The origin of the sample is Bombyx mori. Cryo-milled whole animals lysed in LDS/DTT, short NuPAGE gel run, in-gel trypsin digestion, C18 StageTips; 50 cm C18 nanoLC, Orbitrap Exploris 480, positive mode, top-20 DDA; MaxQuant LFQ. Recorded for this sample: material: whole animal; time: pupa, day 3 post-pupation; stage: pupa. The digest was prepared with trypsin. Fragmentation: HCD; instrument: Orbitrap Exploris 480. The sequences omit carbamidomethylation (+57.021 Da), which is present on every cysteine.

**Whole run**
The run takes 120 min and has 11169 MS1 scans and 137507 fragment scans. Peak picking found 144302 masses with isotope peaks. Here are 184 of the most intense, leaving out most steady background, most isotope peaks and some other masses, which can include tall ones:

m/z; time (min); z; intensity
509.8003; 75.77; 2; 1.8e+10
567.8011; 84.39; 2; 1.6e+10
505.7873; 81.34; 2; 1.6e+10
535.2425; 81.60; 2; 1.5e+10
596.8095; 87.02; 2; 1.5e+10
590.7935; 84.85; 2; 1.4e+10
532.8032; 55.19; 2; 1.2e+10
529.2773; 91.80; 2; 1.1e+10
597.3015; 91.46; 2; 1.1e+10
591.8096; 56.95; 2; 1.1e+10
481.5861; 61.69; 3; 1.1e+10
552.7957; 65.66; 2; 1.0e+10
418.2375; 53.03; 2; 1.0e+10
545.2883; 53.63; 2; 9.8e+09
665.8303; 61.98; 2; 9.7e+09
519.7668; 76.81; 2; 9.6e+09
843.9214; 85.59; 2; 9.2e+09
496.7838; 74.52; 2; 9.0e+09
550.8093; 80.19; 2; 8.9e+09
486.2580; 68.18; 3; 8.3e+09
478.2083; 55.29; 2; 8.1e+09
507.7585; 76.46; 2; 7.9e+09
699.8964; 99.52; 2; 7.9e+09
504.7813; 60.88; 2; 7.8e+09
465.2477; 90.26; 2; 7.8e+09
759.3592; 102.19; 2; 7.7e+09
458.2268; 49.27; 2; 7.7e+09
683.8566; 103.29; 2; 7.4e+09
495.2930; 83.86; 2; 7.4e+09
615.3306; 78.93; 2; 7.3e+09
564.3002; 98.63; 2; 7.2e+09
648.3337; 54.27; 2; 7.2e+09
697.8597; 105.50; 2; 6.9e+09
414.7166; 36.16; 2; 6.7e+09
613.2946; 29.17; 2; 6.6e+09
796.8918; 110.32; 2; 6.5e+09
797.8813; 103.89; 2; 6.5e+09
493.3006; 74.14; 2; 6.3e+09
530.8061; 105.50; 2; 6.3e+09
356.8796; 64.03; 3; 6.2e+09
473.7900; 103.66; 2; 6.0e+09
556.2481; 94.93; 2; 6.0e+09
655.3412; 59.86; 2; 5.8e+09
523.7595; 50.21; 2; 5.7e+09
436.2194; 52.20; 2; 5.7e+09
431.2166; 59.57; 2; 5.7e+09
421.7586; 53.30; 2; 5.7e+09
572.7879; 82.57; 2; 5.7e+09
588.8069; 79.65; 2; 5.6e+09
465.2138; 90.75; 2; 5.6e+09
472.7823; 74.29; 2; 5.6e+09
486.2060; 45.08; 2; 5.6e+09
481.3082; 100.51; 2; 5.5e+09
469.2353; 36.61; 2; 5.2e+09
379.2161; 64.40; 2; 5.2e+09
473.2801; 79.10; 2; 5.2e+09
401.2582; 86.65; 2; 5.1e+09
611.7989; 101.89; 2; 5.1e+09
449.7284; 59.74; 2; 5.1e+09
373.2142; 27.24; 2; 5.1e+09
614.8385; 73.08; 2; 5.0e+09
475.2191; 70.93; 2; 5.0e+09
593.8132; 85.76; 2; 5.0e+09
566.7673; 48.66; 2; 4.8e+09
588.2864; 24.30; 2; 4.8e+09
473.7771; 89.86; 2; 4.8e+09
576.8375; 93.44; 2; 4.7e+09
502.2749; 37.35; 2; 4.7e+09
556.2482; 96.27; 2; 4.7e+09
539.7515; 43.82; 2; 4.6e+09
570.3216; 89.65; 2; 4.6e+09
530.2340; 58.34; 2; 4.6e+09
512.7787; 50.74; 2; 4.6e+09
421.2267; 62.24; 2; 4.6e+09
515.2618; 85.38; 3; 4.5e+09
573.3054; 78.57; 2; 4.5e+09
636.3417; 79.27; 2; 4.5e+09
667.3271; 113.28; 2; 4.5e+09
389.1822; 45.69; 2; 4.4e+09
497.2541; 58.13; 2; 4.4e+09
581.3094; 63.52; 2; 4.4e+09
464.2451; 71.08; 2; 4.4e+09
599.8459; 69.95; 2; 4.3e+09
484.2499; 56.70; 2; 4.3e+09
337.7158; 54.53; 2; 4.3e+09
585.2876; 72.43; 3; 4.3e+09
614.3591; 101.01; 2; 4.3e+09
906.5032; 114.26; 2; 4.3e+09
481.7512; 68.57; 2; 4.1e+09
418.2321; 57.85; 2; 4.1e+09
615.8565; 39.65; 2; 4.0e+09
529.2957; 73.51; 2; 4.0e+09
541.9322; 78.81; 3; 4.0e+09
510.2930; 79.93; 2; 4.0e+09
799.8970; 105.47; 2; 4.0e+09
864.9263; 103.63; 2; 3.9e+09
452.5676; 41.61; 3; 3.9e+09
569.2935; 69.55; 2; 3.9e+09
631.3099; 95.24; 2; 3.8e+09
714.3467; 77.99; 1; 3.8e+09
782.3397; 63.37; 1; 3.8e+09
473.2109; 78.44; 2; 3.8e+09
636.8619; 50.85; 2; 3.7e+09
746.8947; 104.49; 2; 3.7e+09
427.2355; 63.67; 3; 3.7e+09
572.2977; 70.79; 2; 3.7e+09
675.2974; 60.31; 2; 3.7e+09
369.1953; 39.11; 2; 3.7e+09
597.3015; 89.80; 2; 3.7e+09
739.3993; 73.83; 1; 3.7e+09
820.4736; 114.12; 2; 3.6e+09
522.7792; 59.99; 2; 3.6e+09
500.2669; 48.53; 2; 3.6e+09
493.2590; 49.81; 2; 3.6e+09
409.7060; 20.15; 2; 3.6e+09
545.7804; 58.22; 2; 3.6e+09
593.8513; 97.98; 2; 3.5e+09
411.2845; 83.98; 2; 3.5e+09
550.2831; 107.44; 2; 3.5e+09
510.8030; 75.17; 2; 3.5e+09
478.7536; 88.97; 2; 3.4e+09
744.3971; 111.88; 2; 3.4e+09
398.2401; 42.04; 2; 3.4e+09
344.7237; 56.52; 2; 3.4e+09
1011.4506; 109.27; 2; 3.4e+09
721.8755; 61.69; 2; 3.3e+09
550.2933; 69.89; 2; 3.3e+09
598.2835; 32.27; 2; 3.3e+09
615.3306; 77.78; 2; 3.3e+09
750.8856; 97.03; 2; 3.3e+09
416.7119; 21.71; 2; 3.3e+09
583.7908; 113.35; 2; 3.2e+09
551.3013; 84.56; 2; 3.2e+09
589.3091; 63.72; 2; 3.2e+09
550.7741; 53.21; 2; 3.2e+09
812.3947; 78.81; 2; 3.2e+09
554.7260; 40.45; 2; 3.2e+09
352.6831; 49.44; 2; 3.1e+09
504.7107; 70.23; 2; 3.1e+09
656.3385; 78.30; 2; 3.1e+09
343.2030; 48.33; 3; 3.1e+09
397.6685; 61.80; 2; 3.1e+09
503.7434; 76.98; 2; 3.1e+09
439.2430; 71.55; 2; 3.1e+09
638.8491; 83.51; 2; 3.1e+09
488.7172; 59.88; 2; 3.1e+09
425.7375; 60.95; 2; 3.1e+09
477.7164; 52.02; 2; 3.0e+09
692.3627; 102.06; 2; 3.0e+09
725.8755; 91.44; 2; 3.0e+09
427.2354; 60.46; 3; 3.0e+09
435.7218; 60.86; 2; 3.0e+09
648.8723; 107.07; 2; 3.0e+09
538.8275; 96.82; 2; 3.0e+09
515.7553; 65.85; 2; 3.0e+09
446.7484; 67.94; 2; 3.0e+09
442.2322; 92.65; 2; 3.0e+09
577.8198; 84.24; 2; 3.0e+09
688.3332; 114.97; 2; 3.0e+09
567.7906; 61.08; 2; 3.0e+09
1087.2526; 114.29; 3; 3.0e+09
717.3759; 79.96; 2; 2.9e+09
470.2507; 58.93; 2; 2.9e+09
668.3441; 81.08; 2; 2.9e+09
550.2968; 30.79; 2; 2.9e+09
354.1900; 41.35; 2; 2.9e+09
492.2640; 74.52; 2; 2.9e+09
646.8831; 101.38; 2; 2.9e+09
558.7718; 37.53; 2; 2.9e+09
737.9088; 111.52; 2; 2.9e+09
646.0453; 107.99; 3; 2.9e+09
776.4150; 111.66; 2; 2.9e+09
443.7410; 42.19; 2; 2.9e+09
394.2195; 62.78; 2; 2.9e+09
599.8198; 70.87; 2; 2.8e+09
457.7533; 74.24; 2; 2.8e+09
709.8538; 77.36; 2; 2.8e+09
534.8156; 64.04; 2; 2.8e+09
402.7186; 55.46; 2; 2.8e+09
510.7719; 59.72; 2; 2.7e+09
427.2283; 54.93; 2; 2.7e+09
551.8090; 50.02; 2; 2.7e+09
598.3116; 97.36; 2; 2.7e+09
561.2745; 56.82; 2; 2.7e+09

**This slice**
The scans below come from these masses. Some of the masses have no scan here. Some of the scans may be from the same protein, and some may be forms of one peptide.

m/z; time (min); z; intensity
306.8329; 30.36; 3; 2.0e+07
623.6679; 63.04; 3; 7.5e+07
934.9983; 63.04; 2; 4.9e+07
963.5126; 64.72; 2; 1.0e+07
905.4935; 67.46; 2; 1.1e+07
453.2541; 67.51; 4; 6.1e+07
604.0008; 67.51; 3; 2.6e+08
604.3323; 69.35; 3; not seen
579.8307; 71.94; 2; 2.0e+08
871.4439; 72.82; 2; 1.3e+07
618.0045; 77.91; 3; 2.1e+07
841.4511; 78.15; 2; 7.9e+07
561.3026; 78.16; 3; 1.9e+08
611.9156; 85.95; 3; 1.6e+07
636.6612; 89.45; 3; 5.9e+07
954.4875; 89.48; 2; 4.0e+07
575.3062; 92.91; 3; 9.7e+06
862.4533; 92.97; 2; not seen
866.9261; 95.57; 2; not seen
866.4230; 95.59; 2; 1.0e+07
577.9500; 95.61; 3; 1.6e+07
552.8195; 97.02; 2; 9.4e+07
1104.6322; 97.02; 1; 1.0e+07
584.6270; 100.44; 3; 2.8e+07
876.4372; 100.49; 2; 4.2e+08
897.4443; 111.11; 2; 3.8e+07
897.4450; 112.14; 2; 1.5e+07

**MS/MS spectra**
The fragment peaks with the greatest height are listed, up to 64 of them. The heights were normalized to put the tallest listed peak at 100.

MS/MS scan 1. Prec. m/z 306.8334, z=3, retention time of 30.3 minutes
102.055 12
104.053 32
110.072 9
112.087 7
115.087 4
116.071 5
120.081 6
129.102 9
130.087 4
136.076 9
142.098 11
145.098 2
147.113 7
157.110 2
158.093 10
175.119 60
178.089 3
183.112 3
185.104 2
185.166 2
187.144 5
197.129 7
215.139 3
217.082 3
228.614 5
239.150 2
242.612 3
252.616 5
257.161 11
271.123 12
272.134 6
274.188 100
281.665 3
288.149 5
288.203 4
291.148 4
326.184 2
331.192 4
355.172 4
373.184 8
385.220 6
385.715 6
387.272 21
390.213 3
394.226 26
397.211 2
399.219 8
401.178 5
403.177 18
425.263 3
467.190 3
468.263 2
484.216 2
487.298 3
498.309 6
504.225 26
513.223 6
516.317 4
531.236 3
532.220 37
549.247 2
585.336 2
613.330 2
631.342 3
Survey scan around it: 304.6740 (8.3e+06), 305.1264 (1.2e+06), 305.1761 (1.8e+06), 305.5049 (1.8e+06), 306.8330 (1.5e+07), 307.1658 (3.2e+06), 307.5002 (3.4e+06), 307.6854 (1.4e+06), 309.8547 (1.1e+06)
Interpretation: MRDEIVR - secure
Fragment matches: y1 175.119, y2 274.188, y3 387.272, y4 516.317, y5 631.342, y6 2+ 394.226, b2 288.149, b3 403.177, b4 532.220, y1-H2O 157.110, y1-NH3 158.093, y2-NH3 257.161, y4-H2O 498.309, y5-H2O 613.330, y6-H2O 2+ 385.220, y6-NH3 2+ 385.715, b2-NH3 271.123, a4 504.225, int(RD) 272.134, int(RDE) 401.178, imm(E) 102.055, imm(M) 104.053, imm(R-NH3) 112.087

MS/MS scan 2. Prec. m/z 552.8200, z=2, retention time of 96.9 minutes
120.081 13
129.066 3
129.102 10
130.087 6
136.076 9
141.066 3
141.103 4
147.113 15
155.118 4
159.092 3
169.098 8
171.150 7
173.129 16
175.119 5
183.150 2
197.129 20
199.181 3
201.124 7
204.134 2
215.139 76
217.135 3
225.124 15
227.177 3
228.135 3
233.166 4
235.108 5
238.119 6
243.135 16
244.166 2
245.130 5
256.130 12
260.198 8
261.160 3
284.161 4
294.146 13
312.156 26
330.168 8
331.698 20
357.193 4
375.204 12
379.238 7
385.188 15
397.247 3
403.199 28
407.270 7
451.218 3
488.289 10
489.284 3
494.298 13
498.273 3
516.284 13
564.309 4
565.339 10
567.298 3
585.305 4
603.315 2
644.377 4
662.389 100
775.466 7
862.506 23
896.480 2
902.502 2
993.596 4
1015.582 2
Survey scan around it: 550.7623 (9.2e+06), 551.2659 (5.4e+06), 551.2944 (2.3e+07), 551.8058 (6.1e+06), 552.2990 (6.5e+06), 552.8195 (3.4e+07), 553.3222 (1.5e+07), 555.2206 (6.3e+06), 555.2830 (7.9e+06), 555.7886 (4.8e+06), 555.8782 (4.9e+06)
Interpretation: ELSLPASFIK - secure
Fragment matches: y1 147.113, y2 260.198, y3 407.270, y4 494.298, y5 565.339, y6 662.389, y6 2+ 331.698, y7 775.466, y8 862.506, y9 2+ 488.289, b2 243.135, b3 330.168, y1-H2O 129.102, y1-NH3 130.087, y6-H2O 644.377, y7-H2O 2+ 379.238, b2-H2O 225.124, b3-H2O 312.156, a2 215.139, int(PA-CO) 141.103, int(PA) 169.098, int(LS-CO) 173.129, int(LS) 201.124, int(FI-CO) 233.166, int(SF) 235.108, int(PAS-H2O) 238.119, int(PAS) 256.130, int(FI) 261.160, int(PASF) 403.199, int(PASFI) 516.284, imm(F) 120.081

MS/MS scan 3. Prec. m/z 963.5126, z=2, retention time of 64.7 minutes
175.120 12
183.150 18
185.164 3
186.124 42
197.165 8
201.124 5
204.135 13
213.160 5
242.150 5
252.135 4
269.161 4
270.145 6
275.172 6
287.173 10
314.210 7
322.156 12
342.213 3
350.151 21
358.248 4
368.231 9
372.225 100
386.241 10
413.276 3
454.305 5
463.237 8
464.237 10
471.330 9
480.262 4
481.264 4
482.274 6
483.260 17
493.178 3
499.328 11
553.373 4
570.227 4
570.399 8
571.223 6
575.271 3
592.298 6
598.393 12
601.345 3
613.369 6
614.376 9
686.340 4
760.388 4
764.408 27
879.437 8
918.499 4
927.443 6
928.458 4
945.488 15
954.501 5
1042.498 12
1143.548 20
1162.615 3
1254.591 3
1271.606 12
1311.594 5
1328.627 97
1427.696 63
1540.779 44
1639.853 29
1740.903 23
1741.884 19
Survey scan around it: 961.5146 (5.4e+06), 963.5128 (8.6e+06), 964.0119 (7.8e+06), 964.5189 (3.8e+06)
Interpretation: GKTVIVGQTYDYNNVVR - secure
Fragment matches: y1 175.120, y5 601.345, y6 764.408, y7 879.437, y8 1042.498, y9 1143.548, y10 1271.606, y11 1328.627, y12 1427.696, y13 1540.779, y14 1639.853, y15 1740.903, b2 186.124, b3 287.173, b4 386.241, b5 499.328, b6 598.393, b11 1162.615, y10-NH3 1254.591, y11-NH3 1311.594, b3-H2O 269.161, b3-NH3 270.145, b4-H2O 368.231, a4 358.248, a5 471.330, a6 570.399, p-H2O 2+ 954.501, int(VI-CO) 185.164, int(TV) 201.124, int(VI) 213.160, int(TVI) 314.210, int(TVIV) 413.276

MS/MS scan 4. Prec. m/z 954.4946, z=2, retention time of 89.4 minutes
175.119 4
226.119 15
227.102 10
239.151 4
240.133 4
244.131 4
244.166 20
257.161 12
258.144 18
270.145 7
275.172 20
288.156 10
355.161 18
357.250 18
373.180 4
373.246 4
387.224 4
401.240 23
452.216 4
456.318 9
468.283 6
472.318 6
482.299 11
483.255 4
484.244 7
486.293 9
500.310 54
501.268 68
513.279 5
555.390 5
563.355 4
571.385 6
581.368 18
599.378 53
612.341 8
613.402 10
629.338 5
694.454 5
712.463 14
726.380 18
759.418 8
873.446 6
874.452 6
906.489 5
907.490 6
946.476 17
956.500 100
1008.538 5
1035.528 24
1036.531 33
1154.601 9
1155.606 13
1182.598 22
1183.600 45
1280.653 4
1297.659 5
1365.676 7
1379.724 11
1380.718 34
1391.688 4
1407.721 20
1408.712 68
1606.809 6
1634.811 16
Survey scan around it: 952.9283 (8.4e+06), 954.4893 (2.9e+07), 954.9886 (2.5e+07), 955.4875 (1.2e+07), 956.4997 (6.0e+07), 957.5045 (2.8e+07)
Interpretation: RVQEVFFEFPQPEQK - probable
Fragment matches: y2 275.172, y4 501.268, y6 726.380, y7 873.446, b4 513.279, b6 759.418, b7 906.489, b8 1035.528, b9 1182.598, b11 1407.721, y2-H2O 257.161, y2-NH3 258.144, y4-H2O 483.255, y4-NH3 484.244, b2-NH3 239.151, a9 1154.601, int(QPE) 355.161, int(PQPE) 452.216, y7 iso1 874.452, b7 iso1 907.490

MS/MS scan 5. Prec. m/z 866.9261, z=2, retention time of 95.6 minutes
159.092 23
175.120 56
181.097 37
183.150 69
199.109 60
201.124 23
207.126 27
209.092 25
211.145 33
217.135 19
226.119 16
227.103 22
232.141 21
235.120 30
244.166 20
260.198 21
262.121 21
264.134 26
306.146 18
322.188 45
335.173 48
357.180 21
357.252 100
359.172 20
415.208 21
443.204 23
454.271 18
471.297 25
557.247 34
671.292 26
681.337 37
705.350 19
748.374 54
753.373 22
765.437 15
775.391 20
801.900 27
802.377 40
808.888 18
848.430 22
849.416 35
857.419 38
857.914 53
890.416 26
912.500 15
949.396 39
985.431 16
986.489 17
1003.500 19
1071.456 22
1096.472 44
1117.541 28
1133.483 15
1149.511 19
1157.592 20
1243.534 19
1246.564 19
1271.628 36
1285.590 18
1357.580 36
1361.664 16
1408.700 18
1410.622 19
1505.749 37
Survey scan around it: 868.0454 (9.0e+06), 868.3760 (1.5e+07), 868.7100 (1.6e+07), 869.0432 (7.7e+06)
Interpretation: EPPHNNMFFFNPIK picked at isotope +1 - secure
Fragment matches: y2 260.198, y3 357.252, y4 471.297, y6 765.437, y7 912.500, y9 1157.592, y10 1271.628, y11 1408.700, y12 1505.749, y12 2+ 753.373, y13 2+ 801.900, b2 227.103, y4-NH3 454.271, b2-H2O 209.092, b3-H2O 306.146, b4-H2O 443.204, b5-H2O 557.247, b6-H2O 671.292, b8-H2O 949.396, b9-H2O 1096.472, b10-H2O 1243.534, b11-H2O 1357.580, a2 199.109, p-H2O 2+ 857.419, p-NH3 2+ 857.914, int(PI-CO) 183.150, int(PH-CO) 207.126, int(PI) 211.145, int(PH) 235.120, int(FN) 262.121, int(FNP) 359.172

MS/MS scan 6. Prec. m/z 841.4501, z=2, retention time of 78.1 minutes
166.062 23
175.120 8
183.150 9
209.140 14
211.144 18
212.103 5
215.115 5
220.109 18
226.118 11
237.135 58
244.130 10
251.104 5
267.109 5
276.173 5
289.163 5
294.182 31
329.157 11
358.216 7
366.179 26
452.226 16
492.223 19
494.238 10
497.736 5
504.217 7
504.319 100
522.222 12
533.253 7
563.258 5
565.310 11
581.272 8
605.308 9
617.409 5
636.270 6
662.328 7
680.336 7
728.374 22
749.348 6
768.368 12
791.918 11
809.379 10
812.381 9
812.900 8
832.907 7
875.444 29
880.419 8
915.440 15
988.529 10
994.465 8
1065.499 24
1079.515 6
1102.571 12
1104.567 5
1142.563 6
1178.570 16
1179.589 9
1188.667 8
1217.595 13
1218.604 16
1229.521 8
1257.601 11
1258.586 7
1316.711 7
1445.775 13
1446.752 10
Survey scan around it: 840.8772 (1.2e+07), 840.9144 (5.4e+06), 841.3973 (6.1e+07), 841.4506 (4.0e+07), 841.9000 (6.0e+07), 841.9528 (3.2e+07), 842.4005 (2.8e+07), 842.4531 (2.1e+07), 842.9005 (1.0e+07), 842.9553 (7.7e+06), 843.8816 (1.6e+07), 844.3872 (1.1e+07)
Interpretation: VHEQSVEANAIPLFK - secure
Fragment matches: y2 294.182, y4 504.319, y5 617.409, y11 1188.667, y12 1316.711, y13 1445.775, y14 2+ 791.918, b2 237.135, b3 366.179, b4 494.238, b5 581.272, b6 680.336, b7 809.379, b8 880.419, b9 994.465, b9 2+ 497.736, b10 1065.499, b10 2+ 533.253, b11 1178.570, y2-H2O 276.173, b5-H2O 563.258, b6-H2O 662.328, a2 209.140, int(IP-CO) 183.150, int(IP) 211.144, int(HE) 267.109, int(PLF) 358.216

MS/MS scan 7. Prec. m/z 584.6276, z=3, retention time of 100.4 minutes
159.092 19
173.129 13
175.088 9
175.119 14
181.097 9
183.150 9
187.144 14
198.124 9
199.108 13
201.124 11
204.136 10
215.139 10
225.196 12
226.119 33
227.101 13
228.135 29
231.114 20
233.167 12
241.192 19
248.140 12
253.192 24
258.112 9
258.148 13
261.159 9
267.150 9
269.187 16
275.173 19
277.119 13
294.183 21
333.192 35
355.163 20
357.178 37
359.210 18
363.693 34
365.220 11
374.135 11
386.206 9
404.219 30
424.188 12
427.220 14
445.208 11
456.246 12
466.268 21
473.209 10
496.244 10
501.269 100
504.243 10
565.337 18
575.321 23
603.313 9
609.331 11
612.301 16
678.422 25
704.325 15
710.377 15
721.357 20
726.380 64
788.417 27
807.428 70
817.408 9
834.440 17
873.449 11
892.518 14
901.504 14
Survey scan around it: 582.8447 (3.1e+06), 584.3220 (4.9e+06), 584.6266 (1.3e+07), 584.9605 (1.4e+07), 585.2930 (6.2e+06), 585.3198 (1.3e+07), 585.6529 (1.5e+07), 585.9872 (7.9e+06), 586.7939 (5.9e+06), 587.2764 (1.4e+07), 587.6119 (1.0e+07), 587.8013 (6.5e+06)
Against scan 4, this peptide measures about 156.11 Da lighter. The peaks in common include scan 4's y2, y4, y6 and y7. Moved by the same mass: that scan's b6 to 603.313 (b5 here).
Interpretation: VQEVFFEFPQPEQK - secure
Fragment matches: y2 275.173, y3 404.219, y4 501.269, y6 726.380, y6 2+ 363.693, y7 873.449, b2 228.135, b3 357.178, b4 456.246, b5 603.313, y2-NH3 258.148, y3-H2O 386.206, y5-NH3 612.301, a5 575.321, int(QPE) 355.163, int(FFE) 424.188, int(QEVF) 504.243
Further peaks fit a co-eluting peptide: QFDVLVTAFK, charge 2, m/z 584.32; its peaks: y2 294.183, y3 365.220, y4 466.268, y5 565.337, y6 678.422, y8 892.518

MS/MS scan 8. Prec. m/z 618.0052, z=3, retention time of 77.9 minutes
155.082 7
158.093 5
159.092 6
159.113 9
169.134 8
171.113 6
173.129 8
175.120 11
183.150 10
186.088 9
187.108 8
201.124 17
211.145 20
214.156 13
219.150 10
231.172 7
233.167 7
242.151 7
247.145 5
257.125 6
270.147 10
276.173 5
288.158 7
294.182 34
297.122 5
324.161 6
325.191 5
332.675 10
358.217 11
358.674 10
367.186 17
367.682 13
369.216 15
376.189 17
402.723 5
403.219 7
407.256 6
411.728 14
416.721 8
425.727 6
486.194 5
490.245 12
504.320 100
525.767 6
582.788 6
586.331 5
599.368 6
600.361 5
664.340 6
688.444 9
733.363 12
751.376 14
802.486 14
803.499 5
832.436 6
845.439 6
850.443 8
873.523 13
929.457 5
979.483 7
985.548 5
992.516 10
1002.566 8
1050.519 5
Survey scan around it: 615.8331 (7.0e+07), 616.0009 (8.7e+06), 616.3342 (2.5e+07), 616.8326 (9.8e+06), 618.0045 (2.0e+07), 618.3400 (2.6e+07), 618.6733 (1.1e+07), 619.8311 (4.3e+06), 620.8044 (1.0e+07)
Compared with scan 6, the neutral mass is about 170.11 Da heavier. Recurring here: that scan's y2 and y4. Moved by the same mass: that scan's b4 to 664.340 (b5 here), b5 to 751.376 (b6 here), b6 to 850.443 (b7 here), b7 to 979.483 (b8 here), b8 to 1050.519 (b9 here).
Interpretation: (ac)-KVHEQSVEANAIPLFK - probable
Fragment matches: y2 294.182, y4 504.320, y6 688.444, y7 802.486, y8 873.523, y9 1002.566, b1 171.113, b5 664.340, b5 2+ 332.675, b6 751.376, b6 2+ 376.189, b7 850.443, b7 2+ 425.727, b8 979.483, b8 2+ 490.245, b9 1050.519, b9 2+ 525.767, b10 2+ 582.788, y2-H2O 276.173, y9-NH3 985.548, b5-NH3 2+ 324.161, b6-H2O 733.363, b6-H2O 2+ 367.186, b6-NH3 2+ 367.682, b7-H2O 832.436, b7-H2O 2+ 416.721, int(AN-CO) 158.093, int(SV-CO) 159.113, int(IP-CO) 183.150, int(AN) 186.088, int(SV) 187.108, int(IP) 211.145, int(ANA) 257.125

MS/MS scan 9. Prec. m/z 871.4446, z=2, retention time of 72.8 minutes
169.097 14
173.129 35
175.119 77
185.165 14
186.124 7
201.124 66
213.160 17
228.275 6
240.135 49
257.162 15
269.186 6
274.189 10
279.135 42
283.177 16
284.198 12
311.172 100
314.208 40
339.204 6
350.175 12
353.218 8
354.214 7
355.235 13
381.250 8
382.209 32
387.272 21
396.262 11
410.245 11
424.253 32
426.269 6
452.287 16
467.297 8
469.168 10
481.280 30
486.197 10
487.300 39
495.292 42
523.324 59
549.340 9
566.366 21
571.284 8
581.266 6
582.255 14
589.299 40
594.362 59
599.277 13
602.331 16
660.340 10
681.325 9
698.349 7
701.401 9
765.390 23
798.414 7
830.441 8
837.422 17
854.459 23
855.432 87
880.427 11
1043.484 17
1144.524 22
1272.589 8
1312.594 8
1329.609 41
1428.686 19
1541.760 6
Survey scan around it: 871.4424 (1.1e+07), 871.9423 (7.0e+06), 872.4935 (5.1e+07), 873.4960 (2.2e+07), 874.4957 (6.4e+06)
Interpretation: TVIVGQTYDYN(deam)NVVR - secure
Fragment matches: y1 175.119, y2 274.189, y4 487.300, y5 602.331, y6 765.390, y7 880.427, y8 1043.484, y9 1144.524, y10 1272.589, y11 1329.609, y12 1428.686, y13 1541.760, b2 201.124, b3 314.208, y2-NH3 257.162, y11-NH3 1312.594, b5-H2O 452.287, a2 173.129

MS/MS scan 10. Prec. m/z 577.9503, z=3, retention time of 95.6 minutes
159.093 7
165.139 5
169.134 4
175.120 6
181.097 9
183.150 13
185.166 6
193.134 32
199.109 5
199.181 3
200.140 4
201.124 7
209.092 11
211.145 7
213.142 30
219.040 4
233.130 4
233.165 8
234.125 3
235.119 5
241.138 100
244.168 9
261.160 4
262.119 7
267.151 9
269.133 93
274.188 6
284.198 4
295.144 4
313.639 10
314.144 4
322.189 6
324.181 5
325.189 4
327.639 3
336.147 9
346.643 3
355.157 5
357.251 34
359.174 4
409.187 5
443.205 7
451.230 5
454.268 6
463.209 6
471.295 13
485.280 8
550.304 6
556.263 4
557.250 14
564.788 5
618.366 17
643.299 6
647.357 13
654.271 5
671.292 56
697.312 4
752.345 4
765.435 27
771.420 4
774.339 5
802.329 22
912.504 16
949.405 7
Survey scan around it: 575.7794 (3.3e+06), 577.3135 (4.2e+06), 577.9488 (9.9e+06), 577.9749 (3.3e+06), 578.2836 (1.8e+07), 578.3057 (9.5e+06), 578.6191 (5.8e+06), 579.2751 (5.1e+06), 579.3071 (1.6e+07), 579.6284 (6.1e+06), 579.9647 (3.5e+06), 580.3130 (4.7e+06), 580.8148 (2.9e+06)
Interpretation: EPPHNNMFFFNPIK - probable
Fragment matches: y3 357.251, y4 471.295, y5 618.366, y6 765.435, y7 912.504, y4-NH3 454.268, b2-H2O 209.092, b4-H2O 443.205, b5-H2O 557.250, b6-H2O 671.292, b6-H2O 2+ 336.147, b7-H2O 802.329, b8-H2O 949.405, a2 199.109, int(NPI) 325.189, int(FNP) 359.174, int(FFN) 409.187, int(PHNN) 463.209, int(FFFN) 556.263

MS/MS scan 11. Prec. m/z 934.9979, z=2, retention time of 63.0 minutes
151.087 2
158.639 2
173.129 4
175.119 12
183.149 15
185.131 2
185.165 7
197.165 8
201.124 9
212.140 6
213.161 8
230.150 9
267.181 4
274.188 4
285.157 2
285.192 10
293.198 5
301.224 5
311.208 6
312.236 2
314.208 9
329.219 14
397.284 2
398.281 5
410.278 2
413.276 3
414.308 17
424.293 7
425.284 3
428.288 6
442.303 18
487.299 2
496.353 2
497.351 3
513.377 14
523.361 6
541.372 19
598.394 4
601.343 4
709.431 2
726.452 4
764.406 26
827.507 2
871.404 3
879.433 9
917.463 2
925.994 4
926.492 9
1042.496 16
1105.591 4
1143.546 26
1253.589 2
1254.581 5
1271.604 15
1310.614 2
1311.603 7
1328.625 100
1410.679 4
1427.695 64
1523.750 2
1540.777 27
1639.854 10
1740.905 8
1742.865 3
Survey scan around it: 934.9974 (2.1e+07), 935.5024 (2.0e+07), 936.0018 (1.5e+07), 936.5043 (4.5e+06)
Against scan 3, the neutral mass is about 57.03 Da lighter. Recurring here: that scan's y8, y9, y10, y11, y12, y13, y14 and y15. Moved by the same mass: that scan's b3 to 230.150 (b2 here), b4 to 329.219 (b3 here), b5 to 442.303 (b4 here), b6 to 541.372 (b5 here), b11 to 1105.591 (b10 here).
Interpretation: KTVIVGQTYDYNNVVR - secure
Fragment matches: y1 175.119, y2 274.188, y4 487.299, y5 601.343, y6 764.406, y7 879.433, y8 1042.496, y9 1143.546, y10 1271.604, y11 1328.625, y12 1427.695, y13 1540.777, y14 1639.854, y15 1740.905, b2 230.150, b3 329.219, b4 442.303, b5 541.372, b6 598.394, b7 726.452, b8 827.507, b10 1105.591, y10-H2O 1253.589, y10-NH3 1254.581, y11-H2O 1310.614, y11-NH3 1311.603, y12-NH3 1410.679, y13-NH3 1523.750, b2-H2O 212.140, b3-H2O 311.208, b4-H2O 424.293, b5-H2O 523.361, b7-NH3 709.431, a3 301.224, a4 414.308, a5 513.377, p-H2O 2+ 925.994, p-NH3 2+ 926.492, int(TV-CO) 173.129, int(VI-CO) 185.165, int(TV) 201.124, int(VI) 213.161, int(VGQ) 285.157, int(TVI) 314.208, int(TVIV) 413.276

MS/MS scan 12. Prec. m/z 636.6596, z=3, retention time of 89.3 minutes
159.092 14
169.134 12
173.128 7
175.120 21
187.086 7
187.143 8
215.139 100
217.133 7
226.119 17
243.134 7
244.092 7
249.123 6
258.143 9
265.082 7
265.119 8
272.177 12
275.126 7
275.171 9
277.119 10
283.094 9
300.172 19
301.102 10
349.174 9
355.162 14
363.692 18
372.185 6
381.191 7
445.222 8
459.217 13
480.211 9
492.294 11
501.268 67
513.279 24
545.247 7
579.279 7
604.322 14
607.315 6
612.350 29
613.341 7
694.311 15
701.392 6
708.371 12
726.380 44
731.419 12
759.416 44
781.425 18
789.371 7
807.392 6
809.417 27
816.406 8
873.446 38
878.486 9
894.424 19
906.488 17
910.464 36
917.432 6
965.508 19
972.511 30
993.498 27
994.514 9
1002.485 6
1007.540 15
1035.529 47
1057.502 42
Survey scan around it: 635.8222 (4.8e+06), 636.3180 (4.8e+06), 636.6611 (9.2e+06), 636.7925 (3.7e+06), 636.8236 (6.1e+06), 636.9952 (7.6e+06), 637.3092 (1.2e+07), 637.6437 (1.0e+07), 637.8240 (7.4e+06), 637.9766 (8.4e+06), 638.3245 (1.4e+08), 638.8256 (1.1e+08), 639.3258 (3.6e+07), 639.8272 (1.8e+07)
The same neutral mass as scan 4, at another charge and at about the same time. Shared peaks include that scan's b4, b6, b7, b8, y2, y4, y6 and y7.
Interpretation: RVQEVFFEFPQPEQK - secure
Fragment matches: y2 275.171, y4 501.268, y6 726.380, y6 2+ 363.692, y7 873.446, y8 1002.485, b4 513.279, b5 612.350, b6 759.416, b7 906.488, b8 1035.529, y2-NH3 258.143, y6-H2O 708.371, a6 731.419, a7 878.486, a8 1007.540, int(QPE) 355.162

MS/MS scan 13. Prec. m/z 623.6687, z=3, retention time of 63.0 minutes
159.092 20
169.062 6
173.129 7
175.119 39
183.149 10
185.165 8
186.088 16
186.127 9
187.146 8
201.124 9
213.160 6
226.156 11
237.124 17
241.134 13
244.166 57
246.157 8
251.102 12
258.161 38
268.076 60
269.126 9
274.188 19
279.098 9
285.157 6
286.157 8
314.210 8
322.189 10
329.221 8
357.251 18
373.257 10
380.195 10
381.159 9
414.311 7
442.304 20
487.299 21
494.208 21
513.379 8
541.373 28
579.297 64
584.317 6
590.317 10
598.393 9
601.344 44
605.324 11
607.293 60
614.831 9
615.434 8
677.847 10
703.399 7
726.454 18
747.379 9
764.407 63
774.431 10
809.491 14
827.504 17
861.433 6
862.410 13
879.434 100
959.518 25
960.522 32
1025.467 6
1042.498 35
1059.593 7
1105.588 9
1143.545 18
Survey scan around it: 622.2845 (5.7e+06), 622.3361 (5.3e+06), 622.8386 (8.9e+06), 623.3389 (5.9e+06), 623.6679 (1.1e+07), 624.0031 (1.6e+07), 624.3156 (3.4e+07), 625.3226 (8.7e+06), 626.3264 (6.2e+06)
Same neutral mass as scan 11, at another charge and at about the same time. The peaks in common include that scan's y1, y2, y4, y5, y6, y7, y8 and y9.
Interpretation: KTVIVGQTYDYNNVVR - secure
Fragment matches: y1 175.119, y2 274.188, y3 373.257, y4 487.299, y5 601.344, y6 764.407, y7 879.434, y8 1042.498, y9 1143.545, b3 329.221, b4 442.304, b5 541.373, b6 598.393, b7 726.454, b8 827.504, b10 1105.588, y5-NH3 584.317, y6-NH3 747.379, y7-NH3 862.410, y8-NH3 1025.467, b8-H2O 809.491, a4 414.311, a5 513.379, int(TV-CO) 173.129, int(VI-CO) 185.165, int(GQ) 186.088, int(TV) 201.124, int(VI) 213.160, int(YD-CO) 251.102, int(YD) 279.098, int(VGQ) 285.157, int(TVI) 314.210

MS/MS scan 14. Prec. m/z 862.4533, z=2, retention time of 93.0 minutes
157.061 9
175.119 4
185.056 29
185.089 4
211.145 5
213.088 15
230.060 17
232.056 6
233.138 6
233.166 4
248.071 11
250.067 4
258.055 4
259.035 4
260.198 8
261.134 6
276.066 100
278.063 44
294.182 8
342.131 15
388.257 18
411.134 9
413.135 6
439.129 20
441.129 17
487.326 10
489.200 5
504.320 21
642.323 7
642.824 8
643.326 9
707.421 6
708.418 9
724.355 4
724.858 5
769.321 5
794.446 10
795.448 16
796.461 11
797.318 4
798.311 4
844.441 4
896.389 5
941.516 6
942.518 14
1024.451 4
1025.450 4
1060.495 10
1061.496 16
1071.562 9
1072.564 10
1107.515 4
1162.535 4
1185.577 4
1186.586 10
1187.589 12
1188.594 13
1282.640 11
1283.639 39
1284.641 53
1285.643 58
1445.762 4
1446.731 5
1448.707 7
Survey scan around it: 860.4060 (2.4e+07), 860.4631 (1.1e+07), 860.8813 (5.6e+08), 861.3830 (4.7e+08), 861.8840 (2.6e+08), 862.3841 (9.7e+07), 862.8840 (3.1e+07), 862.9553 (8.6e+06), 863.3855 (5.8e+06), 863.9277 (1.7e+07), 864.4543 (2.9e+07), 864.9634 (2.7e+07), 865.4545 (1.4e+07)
Interpretation: unknown

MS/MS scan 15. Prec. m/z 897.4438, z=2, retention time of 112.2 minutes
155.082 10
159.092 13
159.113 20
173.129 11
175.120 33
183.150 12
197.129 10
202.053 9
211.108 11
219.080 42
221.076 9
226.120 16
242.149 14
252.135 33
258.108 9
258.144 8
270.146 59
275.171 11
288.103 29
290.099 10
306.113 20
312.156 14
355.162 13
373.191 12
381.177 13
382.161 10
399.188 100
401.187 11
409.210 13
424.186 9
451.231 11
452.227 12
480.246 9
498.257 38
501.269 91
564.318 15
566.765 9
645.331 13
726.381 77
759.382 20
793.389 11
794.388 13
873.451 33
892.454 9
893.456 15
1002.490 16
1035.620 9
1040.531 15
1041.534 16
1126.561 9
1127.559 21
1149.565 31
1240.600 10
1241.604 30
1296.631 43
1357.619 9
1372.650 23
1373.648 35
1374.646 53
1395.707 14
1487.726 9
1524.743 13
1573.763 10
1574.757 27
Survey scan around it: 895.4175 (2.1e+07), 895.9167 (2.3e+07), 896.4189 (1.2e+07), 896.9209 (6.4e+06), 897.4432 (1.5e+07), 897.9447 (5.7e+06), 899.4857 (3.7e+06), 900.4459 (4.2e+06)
Compared with scan 7, the neutral mass is about 42.01 Da heavier. Shared peaks include scan 7's y2, y4, y6 and y7. Shifted by that mass: scan 7's b2 to 270.146, b3 to 399.188, b4 to 498.257, b5 to 645.331.
Interpretation: (ac)-VQEVFFEFPQPEQK - probable
Fragment matches: y2 275.171, y4 501.269, y6 726.381, y7 873.451, y8 1002.490, y9 1149.565, y10 1296.631, y11 1395.707, y12 1524.743, b2 270.146, b3 399.188, b4 498.257, b5 645.331, y2-NH3 258.144, b2-H2O 252.135, b3-H2O 381.177, b3-NH3 382.161, b4-H2O 480.246, b11-H2O 1372.650, b11-NH3 1373.648, a2 242.149, int(PQ) 226.120, int(QE) 258.108, int(QPE) 355.162, int(FPQ) 373.191, int(FFE) 424.186, b11-NH3 iso1 1374.646

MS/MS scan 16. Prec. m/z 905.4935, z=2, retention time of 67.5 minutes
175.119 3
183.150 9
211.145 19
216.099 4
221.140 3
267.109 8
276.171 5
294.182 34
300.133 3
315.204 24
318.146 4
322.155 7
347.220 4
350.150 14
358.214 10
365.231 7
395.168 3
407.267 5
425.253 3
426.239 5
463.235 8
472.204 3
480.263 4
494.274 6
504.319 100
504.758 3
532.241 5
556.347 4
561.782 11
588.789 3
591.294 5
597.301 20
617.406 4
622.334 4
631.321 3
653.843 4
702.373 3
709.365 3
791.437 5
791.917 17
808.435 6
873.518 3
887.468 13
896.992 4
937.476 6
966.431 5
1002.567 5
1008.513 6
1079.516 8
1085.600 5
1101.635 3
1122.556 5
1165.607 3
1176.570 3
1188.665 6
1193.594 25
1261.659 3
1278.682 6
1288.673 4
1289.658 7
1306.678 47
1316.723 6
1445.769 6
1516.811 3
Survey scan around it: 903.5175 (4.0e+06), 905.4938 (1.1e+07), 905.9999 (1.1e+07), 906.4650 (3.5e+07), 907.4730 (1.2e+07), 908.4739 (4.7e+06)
Against scan 8, the neutral mass is about 42.02 Da lighter. Recurring here: that scan's y2, y4, y8 and y9. Shifted by that mass: scan 8's b5 to 622.334, b6 to 709.365, b7 to 808.435, b8 to 937.476, b9 to 1008.513.
Interpretation: KVHEQSVEANAIPLFK - secure
Fragment matches: y2 294.182, y3 407.267, y4 504.319, y5 617.406, y8 873.518, y9 1002.567, y10 1101.635, y11 1188.665, y12 1316.723, y13 1445.769, y14 2+ 791.917, b3 365.231, b4 494.274, b5 622.334, b6 709.365, b7 808.435, b8 937.476, b9 1008.513, b9 2+ 504.758, b10 1122.556, b10 2+ 561.782, b11 1193.594, b11 2+ 597.301, b12 1306.678, b12 2+ 653.843, b13 2+ 702.373, b14 1516.811, y2-H2O 276.171, b2-NH3 211.145, b3-H2O 347.220, b11-NH3 1176.570, b11-NH3 2+ 588.789, b12-H2O 1288.673, b12-NH3 1289.658, a11 1165.607, a12 1278.682, p-NH3 2+ 896.992, int(QS) 216.099, int(HE) 267.109, int(PLF) 358.214, int(HEQ) 395.168

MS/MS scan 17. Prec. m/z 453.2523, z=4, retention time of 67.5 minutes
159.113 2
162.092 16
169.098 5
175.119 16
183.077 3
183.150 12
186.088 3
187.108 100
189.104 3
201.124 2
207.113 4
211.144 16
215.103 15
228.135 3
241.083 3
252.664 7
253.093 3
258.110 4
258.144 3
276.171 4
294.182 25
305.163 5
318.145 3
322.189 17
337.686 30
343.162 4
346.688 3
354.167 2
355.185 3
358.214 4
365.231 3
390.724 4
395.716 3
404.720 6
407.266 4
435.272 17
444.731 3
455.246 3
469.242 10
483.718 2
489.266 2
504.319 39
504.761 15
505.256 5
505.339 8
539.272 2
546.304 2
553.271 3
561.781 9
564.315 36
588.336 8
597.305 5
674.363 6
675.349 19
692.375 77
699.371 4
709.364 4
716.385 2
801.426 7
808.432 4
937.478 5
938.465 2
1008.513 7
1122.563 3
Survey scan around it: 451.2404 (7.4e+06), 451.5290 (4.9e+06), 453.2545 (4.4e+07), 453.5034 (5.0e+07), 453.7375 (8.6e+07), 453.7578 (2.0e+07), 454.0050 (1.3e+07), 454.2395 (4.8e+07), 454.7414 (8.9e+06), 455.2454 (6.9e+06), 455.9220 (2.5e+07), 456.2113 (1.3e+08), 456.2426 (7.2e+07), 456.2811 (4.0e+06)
Same neutral mass as scan 16, at another charge and at about the same time. The peaks in common include that scan's b9, b9 2+, b10, b10 2+, b11 2+, y2, y3 and y4.
Interpretation: KVHEQSVEANAIPLFK - secure
Fragment matches: y2 294.182, y3 407.266, y4 504.319, y4 2+ 252.664, b3 365.231, b6 709.364, b6 2+ 355.185, b7 808.432, b7 2+ 404.720, b8 937.478, b8 2+ 469.242, b9 1008.513, b9 2+ 504.761, b10 1122.563, b10 2+ 561.781, b11 2+ 597.305, y2-H2O 276.171, b2-NH3 211.144, b7-H2O 2+ 395.716, b10-NH3 2+ 553.271, int(PLF) 358.214

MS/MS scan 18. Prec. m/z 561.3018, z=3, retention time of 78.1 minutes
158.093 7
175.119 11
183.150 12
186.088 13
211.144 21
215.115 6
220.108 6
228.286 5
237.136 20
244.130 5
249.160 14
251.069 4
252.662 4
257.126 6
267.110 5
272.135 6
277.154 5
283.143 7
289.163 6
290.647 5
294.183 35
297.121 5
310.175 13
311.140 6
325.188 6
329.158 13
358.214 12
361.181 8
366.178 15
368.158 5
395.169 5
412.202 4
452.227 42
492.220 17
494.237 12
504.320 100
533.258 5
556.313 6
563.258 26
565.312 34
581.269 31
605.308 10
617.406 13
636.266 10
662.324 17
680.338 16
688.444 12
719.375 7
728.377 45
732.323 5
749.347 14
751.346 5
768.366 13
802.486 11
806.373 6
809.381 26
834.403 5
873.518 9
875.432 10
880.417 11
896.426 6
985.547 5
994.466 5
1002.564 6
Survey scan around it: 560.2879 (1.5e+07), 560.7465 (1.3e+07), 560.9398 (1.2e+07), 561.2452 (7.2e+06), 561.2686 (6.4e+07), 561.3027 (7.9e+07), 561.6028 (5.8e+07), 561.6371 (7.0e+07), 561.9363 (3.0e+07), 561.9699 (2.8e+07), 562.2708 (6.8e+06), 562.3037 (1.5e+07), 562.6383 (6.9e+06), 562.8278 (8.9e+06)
The same neutral mass as scan 6, at another charge and at about the same time. Shared peaks include that scan's b6, b7, b8, b9, b10 2+, y2, y4 and y5.
Interpretation: VHEQSVEANAIPLFK - secure
Fragment matches: y2 294.183, y4 504.320, y4 2+ 252.662, y5 617.406, y6 688.444, y7 802.486, y8 873.518, y9 1002.564, b2 237.136, b3 366.178, b4 494.237, b5 581.269, b6 680.338, b7 809.381, b8 880.417, b9 994.466, b10 2+ 533.258, y2-NH3 277.154, y9-NH3 985.547, b5-H2O 563.258, b6-H2O 662.324, int(AN-CO) 158.093, int(IP-CO) 183.150, int(AN) 186.088, int(IP) 211.144, int(ANA) 257.126, int(HE) 267.110, int(PLF) 358.214, int(HEQ) 395.169

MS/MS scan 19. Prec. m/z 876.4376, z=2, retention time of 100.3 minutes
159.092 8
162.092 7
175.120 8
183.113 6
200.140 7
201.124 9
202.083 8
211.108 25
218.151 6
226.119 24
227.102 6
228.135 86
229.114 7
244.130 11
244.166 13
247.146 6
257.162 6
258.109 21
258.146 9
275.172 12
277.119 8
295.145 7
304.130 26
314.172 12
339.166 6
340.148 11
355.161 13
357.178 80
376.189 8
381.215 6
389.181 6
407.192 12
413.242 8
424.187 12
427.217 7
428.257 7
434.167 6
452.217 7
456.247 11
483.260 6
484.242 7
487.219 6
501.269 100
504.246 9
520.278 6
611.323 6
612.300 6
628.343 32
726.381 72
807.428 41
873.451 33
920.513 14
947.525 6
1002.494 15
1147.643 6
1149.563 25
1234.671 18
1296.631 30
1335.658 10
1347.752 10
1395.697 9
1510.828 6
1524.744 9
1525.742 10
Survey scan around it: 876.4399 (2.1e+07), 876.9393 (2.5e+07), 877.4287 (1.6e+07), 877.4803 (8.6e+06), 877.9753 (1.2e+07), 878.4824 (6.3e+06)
The same neutral mass as scan 7, at another charge and at about the same time. Recurring here: that scan's b2, b3, b4, y2, y4, y6 and y7.
Interpretation: VQEVFFEFPQPEQK - secure
Fragment matches: y2 275.172, y4 501.269, y6 726.381, y7 873.451, y8 1002.494, y9 1149.563, y10 1296.631, y11 1395.697, y12 1524.744, b2 228.135, b3 357.178, b4 456.247, y2-H2O 257.162, y2-NH3 258.146, y4-H2O 483.260, y4-NH3 484.242, y5-H2O 611.323, y5-NH3 612.300, b2-NH3 211.108, b3-H2O 339.166, b3-NH3 340.148, a2 200.140, int(PQ) 226.119, int(PE) 227.102, int(VF) 247.146, int(QE) 258.109, int(FE) 277.119, int(FF) 295.145, int(QPE) 355.161, int(EVF) 376.189, int(FFE) 424.187, int(PQPE) 452.217, int(QEVF) 504.246, y12 iso1 1525.742

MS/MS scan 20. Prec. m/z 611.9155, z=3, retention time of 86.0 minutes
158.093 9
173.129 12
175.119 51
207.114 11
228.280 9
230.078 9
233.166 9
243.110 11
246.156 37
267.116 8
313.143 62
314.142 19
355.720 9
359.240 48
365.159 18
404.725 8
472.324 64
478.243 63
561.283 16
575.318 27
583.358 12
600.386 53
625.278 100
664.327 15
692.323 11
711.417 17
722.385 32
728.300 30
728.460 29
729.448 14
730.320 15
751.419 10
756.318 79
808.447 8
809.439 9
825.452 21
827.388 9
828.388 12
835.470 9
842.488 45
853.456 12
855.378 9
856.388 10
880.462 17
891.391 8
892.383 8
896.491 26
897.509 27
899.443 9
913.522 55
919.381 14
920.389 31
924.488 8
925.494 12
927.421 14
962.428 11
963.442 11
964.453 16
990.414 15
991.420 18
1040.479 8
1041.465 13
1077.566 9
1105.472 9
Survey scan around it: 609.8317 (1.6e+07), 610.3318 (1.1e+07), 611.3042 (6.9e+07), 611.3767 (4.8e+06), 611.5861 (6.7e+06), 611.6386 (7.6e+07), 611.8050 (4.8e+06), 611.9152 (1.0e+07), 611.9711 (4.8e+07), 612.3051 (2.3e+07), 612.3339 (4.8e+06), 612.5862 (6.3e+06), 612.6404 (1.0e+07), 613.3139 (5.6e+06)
Interpretation: not identified

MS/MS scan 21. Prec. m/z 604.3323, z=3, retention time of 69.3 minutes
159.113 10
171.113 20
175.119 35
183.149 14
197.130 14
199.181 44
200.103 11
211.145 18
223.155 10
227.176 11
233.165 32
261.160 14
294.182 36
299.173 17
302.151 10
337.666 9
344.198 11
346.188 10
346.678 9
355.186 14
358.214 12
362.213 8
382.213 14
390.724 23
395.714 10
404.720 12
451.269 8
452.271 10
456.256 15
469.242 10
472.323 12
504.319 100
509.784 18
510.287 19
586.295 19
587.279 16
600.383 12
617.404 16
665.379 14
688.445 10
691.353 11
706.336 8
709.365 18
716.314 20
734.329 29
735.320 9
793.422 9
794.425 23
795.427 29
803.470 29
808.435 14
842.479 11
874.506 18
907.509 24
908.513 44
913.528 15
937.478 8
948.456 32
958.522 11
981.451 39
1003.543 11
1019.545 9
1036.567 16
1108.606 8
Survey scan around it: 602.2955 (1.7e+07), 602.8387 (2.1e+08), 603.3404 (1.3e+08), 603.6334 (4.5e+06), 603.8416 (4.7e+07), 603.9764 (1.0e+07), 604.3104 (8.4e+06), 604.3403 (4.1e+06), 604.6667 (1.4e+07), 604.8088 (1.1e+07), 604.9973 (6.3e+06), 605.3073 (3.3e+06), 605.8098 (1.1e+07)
Relative to scan 17, this peptide measures about 0.99 Da heavier. Shared peaks include scan 17's b6, b6 2+, b7, b7 2+, b8, b8 2+, y2 and y4.
Interpretation: KVHEQSVEAN(deam)AIPLFK - secure
Fragment matches: y2 294.182, y4 504.319, y5 617.404, y6 688.445, y7 803.470, y8 874.506, y9 1003.543, b6 709.365, b6 2+ 355.186, b7 808.435, b7 2+ 404.720, b8 937.478, b8 2+ 469.242, y5-NH3 600.383, b2-NH3 211.145, b6-H2O 691.353, b7-H2O 2+ 395.714, int(PLF) 358.214

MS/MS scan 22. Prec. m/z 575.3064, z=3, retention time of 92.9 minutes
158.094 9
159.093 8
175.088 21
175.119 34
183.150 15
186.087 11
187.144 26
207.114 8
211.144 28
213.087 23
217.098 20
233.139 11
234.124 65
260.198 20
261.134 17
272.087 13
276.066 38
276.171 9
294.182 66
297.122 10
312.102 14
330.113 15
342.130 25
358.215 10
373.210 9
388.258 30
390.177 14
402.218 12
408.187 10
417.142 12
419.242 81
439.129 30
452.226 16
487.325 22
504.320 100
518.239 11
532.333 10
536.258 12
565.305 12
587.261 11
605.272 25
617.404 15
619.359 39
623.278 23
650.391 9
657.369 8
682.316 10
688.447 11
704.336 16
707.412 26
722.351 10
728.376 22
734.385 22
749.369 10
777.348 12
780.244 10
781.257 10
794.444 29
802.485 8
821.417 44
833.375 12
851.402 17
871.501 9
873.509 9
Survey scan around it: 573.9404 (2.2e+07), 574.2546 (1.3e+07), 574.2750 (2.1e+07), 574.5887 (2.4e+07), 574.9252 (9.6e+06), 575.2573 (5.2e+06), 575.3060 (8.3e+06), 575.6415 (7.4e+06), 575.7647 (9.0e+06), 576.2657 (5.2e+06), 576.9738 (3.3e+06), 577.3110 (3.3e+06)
Compared with scan 6, this peptide measures about 42.01 Da heavier. The peaks in common include that scan's y2, y4 and y5. Moved by the same mass: that scan's b3 to 408.187, b5 to 623.278, b6 to 722.351, b7 to 851.402.
Interpretation: (ac)-VHEQSVEANAIPLFK - probable
Fragment matches: y2 294.182, y4 504.320, y5 617.404, y6 688.447, y7 802.485, y8 873.509, b3 408.187, b5 623.278, b6 722.351, b7 851.402, y2-H2O 276.171, b2-H2O 261.134, b3-H2O 390.177, b4-H2O 518.239, b5-H2O 605.272, b6-H2O 704.336, b7-H2O 833.375, int(PLF) 358.215

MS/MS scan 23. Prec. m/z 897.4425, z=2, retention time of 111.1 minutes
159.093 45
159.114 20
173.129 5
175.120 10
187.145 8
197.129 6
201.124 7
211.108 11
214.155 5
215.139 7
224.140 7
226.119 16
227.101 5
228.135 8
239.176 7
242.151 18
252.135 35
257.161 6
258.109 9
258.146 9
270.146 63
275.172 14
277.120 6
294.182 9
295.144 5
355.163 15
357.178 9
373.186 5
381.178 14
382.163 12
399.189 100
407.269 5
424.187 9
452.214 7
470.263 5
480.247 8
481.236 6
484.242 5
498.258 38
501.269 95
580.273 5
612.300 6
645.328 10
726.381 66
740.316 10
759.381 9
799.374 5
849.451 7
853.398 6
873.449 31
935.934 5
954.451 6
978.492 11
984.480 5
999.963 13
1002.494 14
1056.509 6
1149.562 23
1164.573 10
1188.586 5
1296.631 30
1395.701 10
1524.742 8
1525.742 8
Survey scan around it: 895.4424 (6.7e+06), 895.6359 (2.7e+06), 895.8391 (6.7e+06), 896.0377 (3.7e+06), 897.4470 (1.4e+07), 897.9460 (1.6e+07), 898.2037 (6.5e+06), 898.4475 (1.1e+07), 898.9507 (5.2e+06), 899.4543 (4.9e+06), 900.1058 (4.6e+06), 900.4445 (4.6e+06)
Same precursor as scan 15. The peaks in common include scan 15's y4, y6, y7, y8, y9, y10, y11 and y12.
Interpretation: (ac)-VQEVFFEFPQPEQK - probable
Fragment matches: y2 275.172, y4 501.269, y6 726.381, y7 873.449, y8 1002.494, y9 1149.562, y10 1296.631, y11 1395.701, y12 1524.742, b2 270.146, b3 399.189, b4 498.258, b5 645.328, y2-H2O 257.161, y2-NH3 258.146, y4-NH3 484.242, y5-NH3 612.300, y8-H2O 984.480, b2-H2O 252.135, b3-H2O 381.178, b3-NH3 382.163, b4-H2O 480.247, b4-NH3 481.236, a2 242.151, a4 470.263, int(PQ) 226.119, int(PE) 227.101, int(QE) 258.109, int(FE) 277.120, int(FF) 295.144, int(QPE) 355.163, int(QEV) 357.178, int(FPQ) 373.186, int(FFE) 424.187, int(PQPE) 452.214, int(PQPEQ) 580.273, y12 iso1 1525.742

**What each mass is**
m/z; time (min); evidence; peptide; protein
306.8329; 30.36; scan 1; MRDEIVR; SUMO-1 activating enzyme (Q1HPK7)
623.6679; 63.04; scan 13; KTVIVGQTYDYNNVVR; Uncharacterized protein (A0A8R1WF36)
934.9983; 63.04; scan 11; KTVIVGQTYDYNNVVR; Uncharacterized protein (A0A8R1WF36)
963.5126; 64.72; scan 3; GKTVIVGQTYDYNNVVR; Uncharacterized protein (A0A8R1WF36)
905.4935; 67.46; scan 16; KVHEQSVEANAIPLFK; Uncharacterized protein (A0A8R1WF36)
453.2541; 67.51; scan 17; KVHEQSVEANAIPLFK; Uncharacterized protein (A0A8R1WF36)
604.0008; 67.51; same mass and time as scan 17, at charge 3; KVHEQSVEANAIPLFK; Uncharacterized protein (A0A8R1WF36)
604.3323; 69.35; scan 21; KVHEQSVEAN(deam)AIPLFK; Uncharacterized protein (A0A8R1WF36)
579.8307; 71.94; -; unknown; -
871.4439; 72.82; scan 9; TVIVGQTYDYN(deam)NVVR; Uncharacterized protein (A0A8R1WF36)
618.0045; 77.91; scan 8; (ac)-KVHEQSVEANAIPLFK; Uncharacterized protein (A0A8R1WF36)
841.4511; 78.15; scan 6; VHEQSVEANAIPLFK; Uncharacterized protein (A0A8R1WF36)
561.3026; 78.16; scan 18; VHEQSVEANAIPLFK; Uncharacterized protein (A0A8R1WF36)
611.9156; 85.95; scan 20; unknown; -
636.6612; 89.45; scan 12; RVQEVFFEFPQPEQK; Uncharacterized protein (A0A8R1WF36)
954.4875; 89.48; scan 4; RVQEVFFEFPQPEQK; Uncharacterized protein (A0A8R1WF36)
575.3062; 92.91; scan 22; (ac)-VHEQSVEANAIPLFK; Uncharacterized protein (A0A8R1WF36)
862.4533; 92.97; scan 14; unknown; -
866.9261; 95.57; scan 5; EPPHNNMFFFNPIK picked at isotope +1; SUMO-1 activating enzyme (Q1HPK7)
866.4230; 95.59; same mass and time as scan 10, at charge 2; EPPHNNMFFFNPIK; SUMO-1 activating enzyme (Q1HPK7)
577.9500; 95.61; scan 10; EPPHNNMFFFNPIK; SUMO-1 activating enzyme (Q1HPK7)
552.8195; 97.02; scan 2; ELSLPASFIK; SUMO-1 activating enzyme (Q1HPK7)
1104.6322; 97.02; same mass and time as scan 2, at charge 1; ELSLPASFIK; SUMO-1 activating enzyme (Q1HPK7)
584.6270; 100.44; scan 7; VQEVFFEFPQPEQK; Uncharacterized protein (A0A8R1WF36)
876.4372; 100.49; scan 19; VQEVFFEFPQPEQK; Uncharacterized protein (A0A8R1WF36)
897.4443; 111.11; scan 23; (ac)-VQEVFFEFPQPEQK; Uncharacterized protein (A0A8R1WF36)
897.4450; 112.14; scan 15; (ac)-VQEVFFEFPQPEQK; Uncharacterized protein (A0A8R1WF36)

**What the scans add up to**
- Scans 1, 2, 5 and 10: 3 peptides of SUMO-1 activating enzyme (733026, Q1HPK7). These scans cover residues 266-282 and 316-329 of its 339 residues.
- Scans 3, 4, 6, 7, 8, 9, 11, 12, 13, 15, 16, 17, 18, 19, 21, 22 and 23: 7 peptides of Uncharacterized protein (A0A8R1WF36). These scans cover residues 19-66 of its 114 residues.